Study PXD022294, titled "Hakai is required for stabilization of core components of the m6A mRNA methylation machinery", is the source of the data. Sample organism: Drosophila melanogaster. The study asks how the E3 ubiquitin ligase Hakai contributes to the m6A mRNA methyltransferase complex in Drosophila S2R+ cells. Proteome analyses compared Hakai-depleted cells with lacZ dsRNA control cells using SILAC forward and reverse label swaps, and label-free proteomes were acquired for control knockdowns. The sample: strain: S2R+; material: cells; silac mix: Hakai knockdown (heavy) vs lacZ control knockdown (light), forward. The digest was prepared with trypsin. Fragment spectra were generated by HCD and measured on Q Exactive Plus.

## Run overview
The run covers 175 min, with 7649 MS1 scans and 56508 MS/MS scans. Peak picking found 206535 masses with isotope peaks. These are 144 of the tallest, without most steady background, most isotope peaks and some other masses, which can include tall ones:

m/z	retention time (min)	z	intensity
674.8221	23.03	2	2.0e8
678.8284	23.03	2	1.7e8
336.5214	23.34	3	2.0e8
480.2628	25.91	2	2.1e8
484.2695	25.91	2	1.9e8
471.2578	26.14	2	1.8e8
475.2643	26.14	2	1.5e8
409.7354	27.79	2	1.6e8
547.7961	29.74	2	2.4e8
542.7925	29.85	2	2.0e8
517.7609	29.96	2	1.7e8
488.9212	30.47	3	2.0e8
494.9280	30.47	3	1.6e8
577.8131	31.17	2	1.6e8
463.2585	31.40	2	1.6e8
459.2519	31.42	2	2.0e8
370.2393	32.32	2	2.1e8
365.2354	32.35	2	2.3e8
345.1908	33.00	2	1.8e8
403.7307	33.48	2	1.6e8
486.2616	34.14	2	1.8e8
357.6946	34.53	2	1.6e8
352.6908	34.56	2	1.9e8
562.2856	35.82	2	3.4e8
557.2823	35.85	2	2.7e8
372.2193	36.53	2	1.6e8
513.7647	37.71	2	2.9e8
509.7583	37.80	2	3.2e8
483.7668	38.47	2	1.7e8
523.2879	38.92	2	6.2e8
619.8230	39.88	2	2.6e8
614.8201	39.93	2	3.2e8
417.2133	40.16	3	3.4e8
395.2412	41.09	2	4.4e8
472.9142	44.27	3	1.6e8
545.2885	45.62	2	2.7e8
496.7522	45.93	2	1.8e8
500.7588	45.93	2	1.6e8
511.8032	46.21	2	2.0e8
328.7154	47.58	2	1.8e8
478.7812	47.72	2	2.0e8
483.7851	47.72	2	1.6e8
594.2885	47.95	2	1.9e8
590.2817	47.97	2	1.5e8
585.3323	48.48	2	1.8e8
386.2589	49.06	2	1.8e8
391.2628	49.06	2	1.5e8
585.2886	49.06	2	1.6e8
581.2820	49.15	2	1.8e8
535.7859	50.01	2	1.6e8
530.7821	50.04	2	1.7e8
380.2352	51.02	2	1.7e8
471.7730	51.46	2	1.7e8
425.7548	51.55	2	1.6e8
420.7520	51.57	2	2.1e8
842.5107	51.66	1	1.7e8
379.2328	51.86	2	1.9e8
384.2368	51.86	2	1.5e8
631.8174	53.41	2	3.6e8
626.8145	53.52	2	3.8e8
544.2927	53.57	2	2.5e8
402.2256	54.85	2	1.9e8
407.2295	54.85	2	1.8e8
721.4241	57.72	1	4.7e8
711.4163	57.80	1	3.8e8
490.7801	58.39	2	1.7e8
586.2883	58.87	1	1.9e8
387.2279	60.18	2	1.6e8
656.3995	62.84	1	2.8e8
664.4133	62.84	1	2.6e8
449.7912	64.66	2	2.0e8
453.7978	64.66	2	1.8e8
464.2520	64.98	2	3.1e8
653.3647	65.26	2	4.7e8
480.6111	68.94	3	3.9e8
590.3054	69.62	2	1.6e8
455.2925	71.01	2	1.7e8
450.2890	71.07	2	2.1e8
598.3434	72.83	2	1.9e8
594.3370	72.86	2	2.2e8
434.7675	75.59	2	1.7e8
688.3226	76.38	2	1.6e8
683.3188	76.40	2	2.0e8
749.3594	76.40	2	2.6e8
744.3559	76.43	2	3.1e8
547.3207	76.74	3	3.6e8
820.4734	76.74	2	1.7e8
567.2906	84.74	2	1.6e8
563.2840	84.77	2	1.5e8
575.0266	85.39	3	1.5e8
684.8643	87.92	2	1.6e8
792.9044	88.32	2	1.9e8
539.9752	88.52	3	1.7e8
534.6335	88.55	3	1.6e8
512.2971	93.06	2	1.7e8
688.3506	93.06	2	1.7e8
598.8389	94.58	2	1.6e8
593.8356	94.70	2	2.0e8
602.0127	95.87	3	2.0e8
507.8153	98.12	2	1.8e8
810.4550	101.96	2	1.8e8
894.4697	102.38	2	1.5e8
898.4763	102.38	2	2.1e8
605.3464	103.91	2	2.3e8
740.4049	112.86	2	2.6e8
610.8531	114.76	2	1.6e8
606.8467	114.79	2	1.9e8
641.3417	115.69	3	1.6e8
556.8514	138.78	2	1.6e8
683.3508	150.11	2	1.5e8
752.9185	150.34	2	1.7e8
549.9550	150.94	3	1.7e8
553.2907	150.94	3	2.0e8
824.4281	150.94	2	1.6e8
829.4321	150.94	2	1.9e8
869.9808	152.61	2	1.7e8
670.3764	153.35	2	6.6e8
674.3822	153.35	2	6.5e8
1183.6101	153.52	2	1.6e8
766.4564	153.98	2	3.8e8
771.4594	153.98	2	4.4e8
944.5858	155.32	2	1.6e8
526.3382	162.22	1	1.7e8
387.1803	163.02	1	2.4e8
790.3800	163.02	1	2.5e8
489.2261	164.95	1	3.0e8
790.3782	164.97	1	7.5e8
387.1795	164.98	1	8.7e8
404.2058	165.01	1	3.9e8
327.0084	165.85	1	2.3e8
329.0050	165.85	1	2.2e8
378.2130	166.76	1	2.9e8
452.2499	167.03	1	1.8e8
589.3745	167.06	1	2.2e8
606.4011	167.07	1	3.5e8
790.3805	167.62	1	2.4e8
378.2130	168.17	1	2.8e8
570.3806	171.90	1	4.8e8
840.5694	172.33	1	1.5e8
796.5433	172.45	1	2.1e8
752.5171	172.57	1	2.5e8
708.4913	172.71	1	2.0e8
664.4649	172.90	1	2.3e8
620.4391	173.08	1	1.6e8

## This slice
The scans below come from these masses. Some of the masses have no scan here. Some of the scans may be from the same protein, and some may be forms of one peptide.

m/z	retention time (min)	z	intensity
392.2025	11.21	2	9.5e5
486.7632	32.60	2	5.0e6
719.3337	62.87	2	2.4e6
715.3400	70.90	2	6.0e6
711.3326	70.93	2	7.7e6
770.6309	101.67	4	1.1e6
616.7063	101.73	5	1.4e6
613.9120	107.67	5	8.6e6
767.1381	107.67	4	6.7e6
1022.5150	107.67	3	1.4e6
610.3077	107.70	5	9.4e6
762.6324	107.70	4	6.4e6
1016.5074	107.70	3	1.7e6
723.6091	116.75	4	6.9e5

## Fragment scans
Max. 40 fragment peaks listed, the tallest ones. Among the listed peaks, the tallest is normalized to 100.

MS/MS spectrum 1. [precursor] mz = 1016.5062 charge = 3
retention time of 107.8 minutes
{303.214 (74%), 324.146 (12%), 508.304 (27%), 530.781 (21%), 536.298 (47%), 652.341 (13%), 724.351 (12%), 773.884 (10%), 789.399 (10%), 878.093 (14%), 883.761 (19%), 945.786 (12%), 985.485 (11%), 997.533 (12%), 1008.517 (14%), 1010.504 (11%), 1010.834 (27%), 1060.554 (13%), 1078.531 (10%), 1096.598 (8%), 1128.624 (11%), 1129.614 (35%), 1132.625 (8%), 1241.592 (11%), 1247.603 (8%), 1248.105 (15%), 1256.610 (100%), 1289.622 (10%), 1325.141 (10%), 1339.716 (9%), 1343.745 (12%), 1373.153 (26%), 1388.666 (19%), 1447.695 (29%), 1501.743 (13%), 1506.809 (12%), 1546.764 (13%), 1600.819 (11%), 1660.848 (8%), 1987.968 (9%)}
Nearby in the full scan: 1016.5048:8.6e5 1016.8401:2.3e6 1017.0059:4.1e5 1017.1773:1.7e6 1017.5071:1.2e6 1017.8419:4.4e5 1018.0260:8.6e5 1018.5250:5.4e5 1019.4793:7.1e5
Proposed sequence: VLWHPTQTDYFIVGTNDGTLHYADKR (0.90)
From: Periodic tryptophan protein 1 homolog (nclb, A1Z8D0)
Peaks accounted for:
1256.610  y22(2+)
303.214  y2
536.298  b4
1447.695  y13
1010.834  prec-NH3(3+)
508.304  a4
1373.153  b24(2+)
530.781  y9(2+)
883.761  y23(3+)
1388.666  b11
1248.105  y22-NH3(2+)
1546.764  y14
1060.554  y9
1501.743  b12
652.341  y5
945.786  y24(3+)
724.351  y13(2+)
324.146  int(WH)
1600.819  b13
1010.504  prec-H2O(3+)
985.485  y17(2+)
1241.592  b10
789.399  y6
1289.622  y11
1325.141  y23(2+)
1078.531  b9
773.884  y14(2+)
1987.968  b17
1247.603  y22-H2O(2+)

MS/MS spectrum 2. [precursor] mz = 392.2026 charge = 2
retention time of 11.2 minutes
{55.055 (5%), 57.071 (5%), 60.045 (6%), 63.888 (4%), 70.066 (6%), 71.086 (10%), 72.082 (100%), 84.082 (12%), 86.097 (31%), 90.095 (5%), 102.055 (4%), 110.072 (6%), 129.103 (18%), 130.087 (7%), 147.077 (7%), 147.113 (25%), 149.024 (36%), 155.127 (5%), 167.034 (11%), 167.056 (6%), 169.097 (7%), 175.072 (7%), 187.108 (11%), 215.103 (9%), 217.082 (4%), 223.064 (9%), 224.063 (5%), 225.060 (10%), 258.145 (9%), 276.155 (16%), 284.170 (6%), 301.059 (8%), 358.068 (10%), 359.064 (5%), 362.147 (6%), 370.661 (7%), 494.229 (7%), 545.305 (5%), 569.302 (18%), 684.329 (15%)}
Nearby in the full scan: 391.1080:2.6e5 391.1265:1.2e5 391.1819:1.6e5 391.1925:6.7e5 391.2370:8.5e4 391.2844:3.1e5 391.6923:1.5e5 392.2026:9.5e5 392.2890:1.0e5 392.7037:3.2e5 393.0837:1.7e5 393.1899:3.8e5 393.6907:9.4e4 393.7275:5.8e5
Proposed sequence: VDGEVEK[Label:13C(6)15N(2)] (0.55)
From: Periodic tryptophan protein 1 homolog (nclb, A1Z8D0), if the peptide is right
Peaks accounted for:
72.082  V immonium
569.302  y5
684.329  y6
187.108  a2
215.103  b2
284.170  y2
155.127  y1
102.055  E immonium

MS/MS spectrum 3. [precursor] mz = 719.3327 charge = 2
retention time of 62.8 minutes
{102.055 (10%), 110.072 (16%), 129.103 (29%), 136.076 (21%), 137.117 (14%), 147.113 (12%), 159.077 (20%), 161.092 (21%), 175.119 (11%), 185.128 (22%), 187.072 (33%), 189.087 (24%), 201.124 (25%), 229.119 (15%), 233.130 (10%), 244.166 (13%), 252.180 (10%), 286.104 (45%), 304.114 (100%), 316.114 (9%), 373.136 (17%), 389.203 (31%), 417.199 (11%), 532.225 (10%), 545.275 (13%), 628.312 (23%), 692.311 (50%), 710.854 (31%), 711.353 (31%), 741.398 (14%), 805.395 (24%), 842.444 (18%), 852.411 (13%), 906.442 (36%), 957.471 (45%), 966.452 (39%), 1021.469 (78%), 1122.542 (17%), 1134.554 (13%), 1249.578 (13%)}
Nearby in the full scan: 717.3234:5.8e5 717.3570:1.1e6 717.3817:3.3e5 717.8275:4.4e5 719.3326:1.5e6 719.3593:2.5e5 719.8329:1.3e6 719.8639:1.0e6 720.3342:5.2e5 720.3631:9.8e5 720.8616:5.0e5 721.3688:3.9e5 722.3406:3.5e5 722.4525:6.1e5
Proposed sequence: DAEGVNSSSIEW[Oxidation]K (0.65)
From: Periodic tryptophan protein 1 homolog (nclb, A1Z8D0), if the peptide is right
Peaks accounted for:
966.452  y8
187.072  b2
129.103  y1-H2O
159.077  a2
1122.542  y10
373.136  b4
852.411  y7
147.113  y1
102.055  E immonium
316.114  b3

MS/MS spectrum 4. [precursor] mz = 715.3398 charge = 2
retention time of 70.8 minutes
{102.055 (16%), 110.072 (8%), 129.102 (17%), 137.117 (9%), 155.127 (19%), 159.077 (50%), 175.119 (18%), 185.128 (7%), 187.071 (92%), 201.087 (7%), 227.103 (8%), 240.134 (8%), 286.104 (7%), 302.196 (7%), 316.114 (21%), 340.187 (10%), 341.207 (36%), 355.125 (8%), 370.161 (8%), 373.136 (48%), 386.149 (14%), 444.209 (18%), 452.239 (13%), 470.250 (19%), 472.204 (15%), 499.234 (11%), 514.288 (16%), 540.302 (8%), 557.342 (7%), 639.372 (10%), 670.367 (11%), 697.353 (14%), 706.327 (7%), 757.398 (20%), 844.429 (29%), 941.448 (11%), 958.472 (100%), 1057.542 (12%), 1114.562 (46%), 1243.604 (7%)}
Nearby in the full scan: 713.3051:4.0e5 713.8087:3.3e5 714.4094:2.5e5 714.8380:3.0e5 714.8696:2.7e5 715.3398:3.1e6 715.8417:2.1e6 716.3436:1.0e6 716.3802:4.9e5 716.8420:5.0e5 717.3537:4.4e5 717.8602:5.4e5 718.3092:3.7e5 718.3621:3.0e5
Proposed sequence: DAEGVNSSSIEWK[Label:13C(6)15N(2)] (0.99)
From: Periodic tryptophan protein 1 homolog (nclb, A1Z8D0)
Peaks accounted for:
958.472  y8
187.071  b2
159.077  a2
373.136  b4
1114.562  y10
341.207  y2
844.429  y7
316.114  b3
757.398  y6
155.127  y1
470.250  y3
444.209  a5
102.055  E immonium
472.204  b5
452.239  y3-H2O
1057.542  y9
670.367  y5
941.448  y8-NH3
137.117  y1-H2O
355.125  b4-H2O
201.087  int(AE)
706.327  prec-H2O(2+)
1243.604  y11

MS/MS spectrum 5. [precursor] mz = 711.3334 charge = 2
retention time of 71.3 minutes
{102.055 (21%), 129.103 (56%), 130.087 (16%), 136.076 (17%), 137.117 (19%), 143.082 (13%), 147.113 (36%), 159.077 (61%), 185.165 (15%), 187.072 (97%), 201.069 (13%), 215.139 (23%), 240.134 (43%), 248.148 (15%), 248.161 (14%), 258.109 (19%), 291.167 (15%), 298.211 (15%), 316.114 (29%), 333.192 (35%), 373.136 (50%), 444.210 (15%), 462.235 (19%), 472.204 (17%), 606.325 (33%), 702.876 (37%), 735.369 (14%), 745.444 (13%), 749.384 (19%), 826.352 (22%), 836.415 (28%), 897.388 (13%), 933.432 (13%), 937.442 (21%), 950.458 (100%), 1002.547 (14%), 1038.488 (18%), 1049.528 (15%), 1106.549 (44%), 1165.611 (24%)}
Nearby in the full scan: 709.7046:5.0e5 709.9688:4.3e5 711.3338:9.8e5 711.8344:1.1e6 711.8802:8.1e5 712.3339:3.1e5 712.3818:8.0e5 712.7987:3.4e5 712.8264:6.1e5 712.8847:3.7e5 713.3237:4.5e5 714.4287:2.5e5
Against scan 4, the neutral mass is about 8.01 Da lighter. Recurring here: scan 4's b2, b3, b4 and b5. Moved by the same mass: scan 4's y1 to 147.113, y2 to 333.192, y3 to 462.235, y6 to 749.384, y7 to 836.415.
Proposed sequence: DAEGVNSSSIEWK (0.99)
From: Periodic tryptophan protein 1 homolog (nclb, A1Z8D0)
Peaks accounted for:
950.458  y8
187.072  b2
159.077  a2
129.103  y1-H2O
373.136  b4
1106.549  y10
147.113  y1
333.192  y2
316.114  b3
836.415  y7
102.055  E immonium
749.384  y6
258.109  int(AEG)
462.235  y3
472.204  b5
130.087  y1-NH3
1049.528  y9
444.210  a5
933.432  y8-NH3

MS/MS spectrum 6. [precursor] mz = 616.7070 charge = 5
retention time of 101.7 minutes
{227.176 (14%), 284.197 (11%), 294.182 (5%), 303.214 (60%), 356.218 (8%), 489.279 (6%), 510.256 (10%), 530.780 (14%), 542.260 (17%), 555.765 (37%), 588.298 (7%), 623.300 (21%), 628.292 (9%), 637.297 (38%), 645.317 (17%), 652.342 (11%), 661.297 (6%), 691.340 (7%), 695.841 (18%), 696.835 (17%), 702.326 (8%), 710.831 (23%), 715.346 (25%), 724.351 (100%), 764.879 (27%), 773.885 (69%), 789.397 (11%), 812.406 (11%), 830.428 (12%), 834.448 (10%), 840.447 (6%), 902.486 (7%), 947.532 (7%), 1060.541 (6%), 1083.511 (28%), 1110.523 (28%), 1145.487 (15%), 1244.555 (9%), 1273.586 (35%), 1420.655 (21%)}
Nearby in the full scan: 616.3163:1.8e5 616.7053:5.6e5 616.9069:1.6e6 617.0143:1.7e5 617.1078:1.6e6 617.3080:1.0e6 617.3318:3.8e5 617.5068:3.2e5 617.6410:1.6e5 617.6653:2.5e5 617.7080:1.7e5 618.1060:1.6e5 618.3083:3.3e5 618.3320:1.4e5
Against scan 1, this peptide measures about 32.00 Da heavier. The peaks in common include scan 1's y2, y5, y6, y9(2+), y13(2+) and y14(2+). Moved by the same mass: that scan's b9 to 1110.523, b10 to 1273.586, b11 to 1420.655.
Proposed sequence: VLW[Dioxidation]HPTQTDYFIVGTNDGTLHYADKR (0.75)
From: Periodic tryptophan protein 1 homolog (nclb, A1Z8D0), if the peptide is right
Peaks accounted for:
724.351  y13(2+)
773.885  y14(2+)
303.214  y2
637.297  b10(2+)
555.765  b9(2+)
1273.586  b10
1110.523  b9
764.879  y14-H2O(2+)
715.346  y13-H2O(2+)
710.831  b11(2+)
1420.655  b11
695.841  y12(2+)
645.317  y11(2+)
530.780  y9(2+)
830.428  y15(2+)
789.397  y6
652.342  y5
628.292  b10-H2O(2+)
588.298  y10(2+)
902.486  y7
489.279  y4

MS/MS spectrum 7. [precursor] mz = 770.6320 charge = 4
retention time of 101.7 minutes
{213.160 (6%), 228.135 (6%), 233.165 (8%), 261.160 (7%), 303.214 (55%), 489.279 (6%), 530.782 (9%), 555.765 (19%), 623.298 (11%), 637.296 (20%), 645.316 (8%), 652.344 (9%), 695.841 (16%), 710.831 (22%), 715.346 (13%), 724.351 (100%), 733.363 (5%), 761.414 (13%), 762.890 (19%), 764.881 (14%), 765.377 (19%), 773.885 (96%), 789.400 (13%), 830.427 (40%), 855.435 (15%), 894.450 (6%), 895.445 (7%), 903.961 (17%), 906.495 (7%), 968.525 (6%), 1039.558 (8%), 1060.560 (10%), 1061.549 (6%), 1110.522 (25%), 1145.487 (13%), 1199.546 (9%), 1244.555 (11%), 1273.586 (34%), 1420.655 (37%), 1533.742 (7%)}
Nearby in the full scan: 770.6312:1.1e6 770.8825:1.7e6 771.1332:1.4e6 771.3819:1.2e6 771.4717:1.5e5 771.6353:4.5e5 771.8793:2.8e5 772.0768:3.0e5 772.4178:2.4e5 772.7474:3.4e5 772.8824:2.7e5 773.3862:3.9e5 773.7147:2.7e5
Compared with scan 1, the neutral mass is about 32.00 Da heavier. The peaks in common include scan 1's y2, y5, y6, y9, y9(2+), y13(2+) and y14(2+). Shifted by that mass: that scan's b9 to 1110.522, b10 to 1273.586, b11 to 1420.655, b12 to 1533.742.
Proposed sequence: VLW[Dioxidation]HPTQTDYFIVGTNDGTLHYADKR (0.80)
From: Periodic tryptophan protein 1 homolog (nclb, A1Z8D0), if the peptide is right
Peaks accounted for:
724.351  y13(2+)
773.885  y14(2+)
303.214  y2
830.427  y15(2+)
1420.655  b11
1273.586  b10
1110.522  b9
710.831  b11(2+)
637.296  b10(2+)
765.377  y14-NH3(2+)
555.765  b9(2+)
903.961  y16(2+)
695.841  y12(2+)
764.881  y14-H2O(2+)
789.400  y6
715.346  y13-H2O(2+)
1060.560  y9
530.782  y9(2+)
652.344  y5
233.165  int(FI-CO)
645.316  y11(2+)
1533.742  b12
261.160  int(FI)
895.445  y16-NH3(2+)
894.450  b7
213.160  b2
489.279  y4

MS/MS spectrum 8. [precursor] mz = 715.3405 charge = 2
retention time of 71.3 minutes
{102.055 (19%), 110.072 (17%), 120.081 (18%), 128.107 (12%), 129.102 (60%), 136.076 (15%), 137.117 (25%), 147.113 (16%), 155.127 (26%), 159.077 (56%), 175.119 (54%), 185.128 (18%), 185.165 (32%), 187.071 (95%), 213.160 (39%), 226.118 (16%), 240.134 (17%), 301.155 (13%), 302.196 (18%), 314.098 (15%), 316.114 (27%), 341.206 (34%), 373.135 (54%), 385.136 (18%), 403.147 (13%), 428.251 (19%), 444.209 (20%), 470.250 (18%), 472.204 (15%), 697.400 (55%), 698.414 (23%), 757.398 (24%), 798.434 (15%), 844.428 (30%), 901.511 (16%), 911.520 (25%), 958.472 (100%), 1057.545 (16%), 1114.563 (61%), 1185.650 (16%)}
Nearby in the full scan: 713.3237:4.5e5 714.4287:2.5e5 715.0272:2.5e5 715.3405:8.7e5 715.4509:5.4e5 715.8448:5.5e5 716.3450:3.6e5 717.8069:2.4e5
Same precursor as scan 4 and at about the same time. Recurring here: that scan's y1, y2, y3, y6, y7, y8, y9 and y10.
Proposed sequence: DAEGVNSSSIEWK[Label:13C(6)15N(2)] (0.99)
From: Periodic tryptophan protein 1 homolog (nclb, A1Z8D0)
Peaks accounted for:
958.472  y8
187.071  b2
1114.563  y10
159.077  a2
373.135  b4
341.206  y2
844.428  y7
316.114  b3
155.127  y1
137.117  y1-H2O
757.398  y6
444.209  a5
102.055  E immonium
470.250  y3
1057.545  y9
472.204  b5

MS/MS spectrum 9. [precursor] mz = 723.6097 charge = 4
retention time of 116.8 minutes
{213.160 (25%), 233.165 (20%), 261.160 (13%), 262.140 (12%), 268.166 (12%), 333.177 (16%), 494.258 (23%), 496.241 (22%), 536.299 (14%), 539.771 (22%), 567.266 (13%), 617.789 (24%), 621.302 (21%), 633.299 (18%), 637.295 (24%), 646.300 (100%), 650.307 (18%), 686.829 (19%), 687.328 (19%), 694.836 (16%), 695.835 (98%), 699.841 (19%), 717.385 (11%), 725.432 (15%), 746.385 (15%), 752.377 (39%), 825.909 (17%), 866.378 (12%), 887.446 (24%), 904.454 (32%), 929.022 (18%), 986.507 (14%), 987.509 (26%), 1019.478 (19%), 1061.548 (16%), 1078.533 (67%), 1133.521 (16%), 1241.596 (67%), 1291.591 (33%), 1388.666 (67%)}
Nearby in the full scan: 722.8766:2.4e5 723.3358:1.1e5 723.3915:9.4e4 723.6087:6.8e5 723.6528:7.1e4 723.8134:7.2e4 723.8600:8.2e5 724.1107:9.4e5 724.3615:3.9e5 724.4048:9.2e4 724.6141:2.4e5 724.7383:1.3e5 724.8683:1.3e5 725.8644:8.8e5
Against scan 1, this peptide measures about 156.09 Da lighter. Recurring here: that scan's b4, b9, b10 and b11. Moved by the same mass: scan 1's y5 to 496.241 (y4 here), y6 to 633.299 (y5 here), y9 to 904.454 (y8 here), y11 to 1133.521 (y10 here), y13 to 1291.591 (y12 here).
Proposed sequence: VLWHPTQTDYFIVGTNDGTLHYADK (0.99)
From: Periodic tryptophan protein 1 homolog (nclb, A1Z8D0)
Peaks accounted for:
646.300  y12(2+)
695.835  y13(2+)
1078.533  b9
1388.666  b11
1241.596  b10
752.377  y14(2+)
1291.591  y12
904.454  y8
213.160  b2
617.789  y11(2+)
637.295  y12-H2O(2+)
496.241  y4
539.771  b9(2+)
621.302  b10(2+)
233.165  int(FI-CO)
687.328  y13-NH3(2+)
1019.478  y9
686.829  y13-H2O(2+)
633.299  y5
825.909  y15(2+)
333.177  y3
694.836  b11(2+)
1133.521  y10
746.385  y6
536.299  b4
567.266  y10(2+)
261.160  int(FI)
262.140  y2

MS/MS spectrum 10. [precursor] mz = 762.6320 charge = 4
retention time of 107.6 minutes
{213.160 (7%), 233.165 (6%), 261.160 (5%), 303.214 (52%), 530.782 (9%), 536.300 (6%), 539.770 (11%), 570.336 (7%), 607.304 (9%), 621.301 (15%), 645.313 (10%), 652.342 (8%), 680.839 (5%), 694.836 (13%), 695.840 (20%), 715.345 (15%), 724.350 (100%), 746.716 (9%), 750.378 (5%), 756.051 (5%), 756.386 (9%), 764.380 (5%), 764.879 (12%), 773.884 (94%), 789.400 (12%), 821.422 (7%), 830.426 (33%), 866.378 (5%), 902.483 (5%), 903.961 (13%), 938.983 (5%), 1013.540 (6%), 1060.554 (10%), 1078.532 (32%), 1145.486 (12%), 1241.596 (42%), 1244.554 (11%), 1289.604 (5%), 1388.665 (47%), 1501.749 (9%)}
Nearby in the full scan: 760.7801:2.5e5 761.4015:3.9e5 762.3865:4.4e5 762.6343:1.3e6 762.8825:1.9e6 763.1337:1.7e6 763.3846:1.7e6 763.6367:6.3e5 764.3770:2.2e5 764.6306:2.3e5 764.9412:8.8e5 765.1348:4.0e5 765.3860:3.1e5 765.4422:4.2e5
The same neutral mass as scan 1, in a different charge state and at about the same time. The peaks in common include that scan's b12, y2, y5, y6, y9, y9(2+), y13(2+) and y14(2+).
Proposed sequence: VLWHPTQTDYFIVGTNDGTLHYADKR (0.99)
From: Periodic tryptophan protein 1 homolog (nclb, A1Z8D0)
Peaks accounted for:
724.350  y13(2+)
773.884  y14(2+)
303.214  y2
1388.665  b11
1241.596  b10
830.426  y15(2+)
1078.532  b9
695.840  y12(2+)
621.301  b10(2+)
715.345  y13-H2O(2+)
903.961  y16(2+)
694.836  b11(2+)
789.400  y6
764.879  y14-H2O(2+)
539.770  b9(2+)
645.313  y11(2+)
1060.554  y9
530.782  y9(2+)
1501.749  b12
652.342  y5
821.422  y15-H2O(2+)
213.160  b2
536.300  b4
233.165  int(FI-CO)
902.483  y7
261.160  int(FI)

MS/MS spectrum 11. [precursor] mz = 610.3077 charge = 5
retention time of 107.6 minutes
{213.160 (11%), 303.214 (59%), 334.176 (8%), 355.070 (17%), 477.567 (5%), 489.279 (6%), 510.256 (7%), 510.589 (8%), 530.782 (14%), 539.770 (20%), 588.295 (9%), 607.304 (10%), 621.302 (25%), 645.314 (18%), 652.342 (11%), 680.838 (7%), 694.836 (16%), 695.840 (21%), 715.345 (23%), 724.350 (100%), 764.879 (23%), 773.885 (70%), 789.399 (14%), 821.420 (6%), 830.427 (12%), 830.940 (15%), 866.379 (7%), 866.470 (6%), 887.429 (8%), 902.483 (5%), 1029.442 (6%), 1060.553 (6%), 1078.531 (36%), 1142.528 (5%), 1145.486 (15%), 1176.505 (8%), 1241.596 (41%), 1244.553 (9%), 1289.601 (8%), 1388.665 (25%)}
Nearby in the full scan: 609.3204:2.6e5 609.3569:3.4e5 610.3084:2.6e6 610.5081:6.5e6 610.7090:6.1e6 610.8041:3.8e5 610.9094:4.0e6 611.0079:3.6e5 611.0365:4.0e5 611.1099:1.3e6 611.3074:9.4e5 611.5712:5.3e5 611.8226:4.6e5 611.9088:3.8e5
The same neutral mass as scan 10, at another charge and at about the same time. Shared peaks include scan 10's y7, y9, y9(2+), y11(2+), y12(2+), y13(2+), y14(2+) and y15(2+).
Proposed sequence: VLWHPTQTDYFIVGTNDGTLHYADKR (0.99)
From: Periodic tryptophan protein 1 homolog (nclb, A1Z8D0)
Peaks accounted for:
724.350  y13(2+)
773.885  y14(2+)
303.214  y2
1241.596  b10
1078.531  b9
1388.665  b11
621.302  b10(2+)
764.879  y14-H2O(2+)
715.345  y13-H2O(2+)
695.840  y12(2+)
539.770  b9(2+)
645.314  y11(2+)
694.836  b11(2+)
530.782  y9(2+)
789.399  y6
830.427  y15(2+)
652.342  y5
213.160  b2
588.295  y10(2+)
1060.553  y9
489.279  y4
821.420  y15-H2O(2+)
902.483  y7

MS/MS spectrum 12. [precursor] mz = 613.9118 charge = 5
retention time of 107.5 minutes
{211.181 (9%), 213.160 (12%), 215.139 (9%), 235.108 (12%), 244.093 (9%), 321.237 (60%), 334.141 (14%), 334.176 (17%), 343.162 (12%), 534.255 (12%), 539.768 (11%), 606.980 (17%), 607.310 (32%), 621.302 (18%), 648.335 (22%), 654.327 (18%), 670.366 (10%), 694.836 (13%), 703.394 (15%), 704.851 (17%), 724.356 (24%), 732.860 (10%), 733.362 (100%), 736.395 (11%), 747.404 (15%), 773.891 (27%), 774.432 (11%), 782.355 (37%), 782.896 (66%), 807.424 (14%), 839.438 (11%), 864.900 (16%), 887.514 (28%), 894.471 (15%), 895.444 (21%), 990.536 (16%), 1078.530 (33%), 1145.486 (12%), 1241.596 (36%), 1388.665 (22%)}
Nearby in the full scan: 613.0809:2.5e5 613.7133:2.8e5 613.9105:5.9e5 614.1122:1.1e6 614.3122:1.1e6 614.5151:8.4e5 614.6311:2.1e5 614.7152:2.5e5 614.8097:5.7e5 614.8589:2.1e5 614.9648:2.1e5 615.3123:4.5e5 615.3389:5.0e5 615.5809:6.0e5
Relative to scan 11, the neutral mass is about 18.02 Da heavier. The peaks in common include scan 11's b2, b9, b9(2+), b10, b10(2+), b11 and b11(2+). Shifted by that mass, divided by the ion's charge: that scan's y2 to 321.237, y5 to 670.366, y6 to 807.424, y11(2+) to 654.327, y12(2+) to 704.851.
Proposed sequence: VLWHPTQTDYFIVGTNDGTLHYADK[Label:13C(6)15N(2)]R[Label:13C(6)15N(4)] (0.90)
From: Periodic tryptophan protein 1 homolog (nclb, A1Z8D0)
Peaks accounted for:
733.362  y13(2+)
782.896  y14(2+)
321.237  y2
1241.596  b10
1078.530  b9
773.891  y14-H2O(2+)
724.356  y13-H2O(2+)
1388.665  b11
621.302  b10(2+)
654.327  y11(2+)
704.851  y12(2+)
807.424  y6
694.836  b11(2+)
213.160  b2
235.108  int(YA)
839.438  y15(2+)
539.768  b9(2+)
670.366  y5
215.139  int(TL)

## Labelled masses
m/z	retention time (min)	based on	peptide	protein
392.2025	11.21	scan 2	VDGEVEK[Label:13C(6)15N(2)] (uncertain)	nclb, if the peptide is right
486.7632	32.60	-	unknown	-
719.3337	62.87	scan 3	DAEGVNSSSIEW[Oxidation]K (uncertain)	nclb, if the peptide is right
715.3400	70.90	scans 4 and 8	DAEGVNSSSIEWK[Label:13C(6)15N(2)]	nclb
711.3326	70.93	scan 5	DAEGVNSSSIEWK	nclb
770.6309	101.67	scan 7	VLW[Dioxidation]HPTQTDYFIVGTNDGTLHYADKR (uncertain)	nclb, if the peptide is right
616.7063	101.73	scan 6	VLW[Dioxidation]HPTQTDYFIVGTNDGTLHYADKR (uncertain)	nclb, if the peptide is right
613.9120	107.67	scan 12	VLWHPTQTDYFIVGTNDGTLHYADK[Label:13C(6)15N(2)]R[Label:13C(6)15N(4)]	nclb
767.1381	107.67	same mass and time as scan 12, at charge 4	VLWHPTQTDYFIVGTNDGTLHYADK[Label:13C(6)15N(2)]R[Label:13C(6)15N(4)]	nclb
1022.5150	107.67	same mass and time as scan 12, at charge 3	VLWHPTQTDYFIVGTNDGTLHYADK[Label:13C(6)15N(2)]R[Label:13C(6)15N(4)]	nclb
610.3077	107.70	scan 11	VLWHPTQTDYFIVGTNDGTLHYADKR	nclb
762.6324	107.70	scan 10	VLWHPTQTDYFIVGTNDGTLHYADKR	nclb
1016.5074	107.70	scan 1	VLWHPTQTDYFIVGTNDGTLHYADKR	nclb
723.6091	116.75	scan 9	VLWHPTQTDYFIVGTNDGTLHYADK	nclb

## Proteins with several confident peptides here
- Scans 1, 4, 5, 8, 9, 10, 11 and 12: 3 peptides of Periodic tryptophan protein 1 homolog (nclb, A1Z8D0). These scans cover residues 309-321 and 329-354 of its 459 residues. Scans 2, 3, 6 and 7 may belong here too.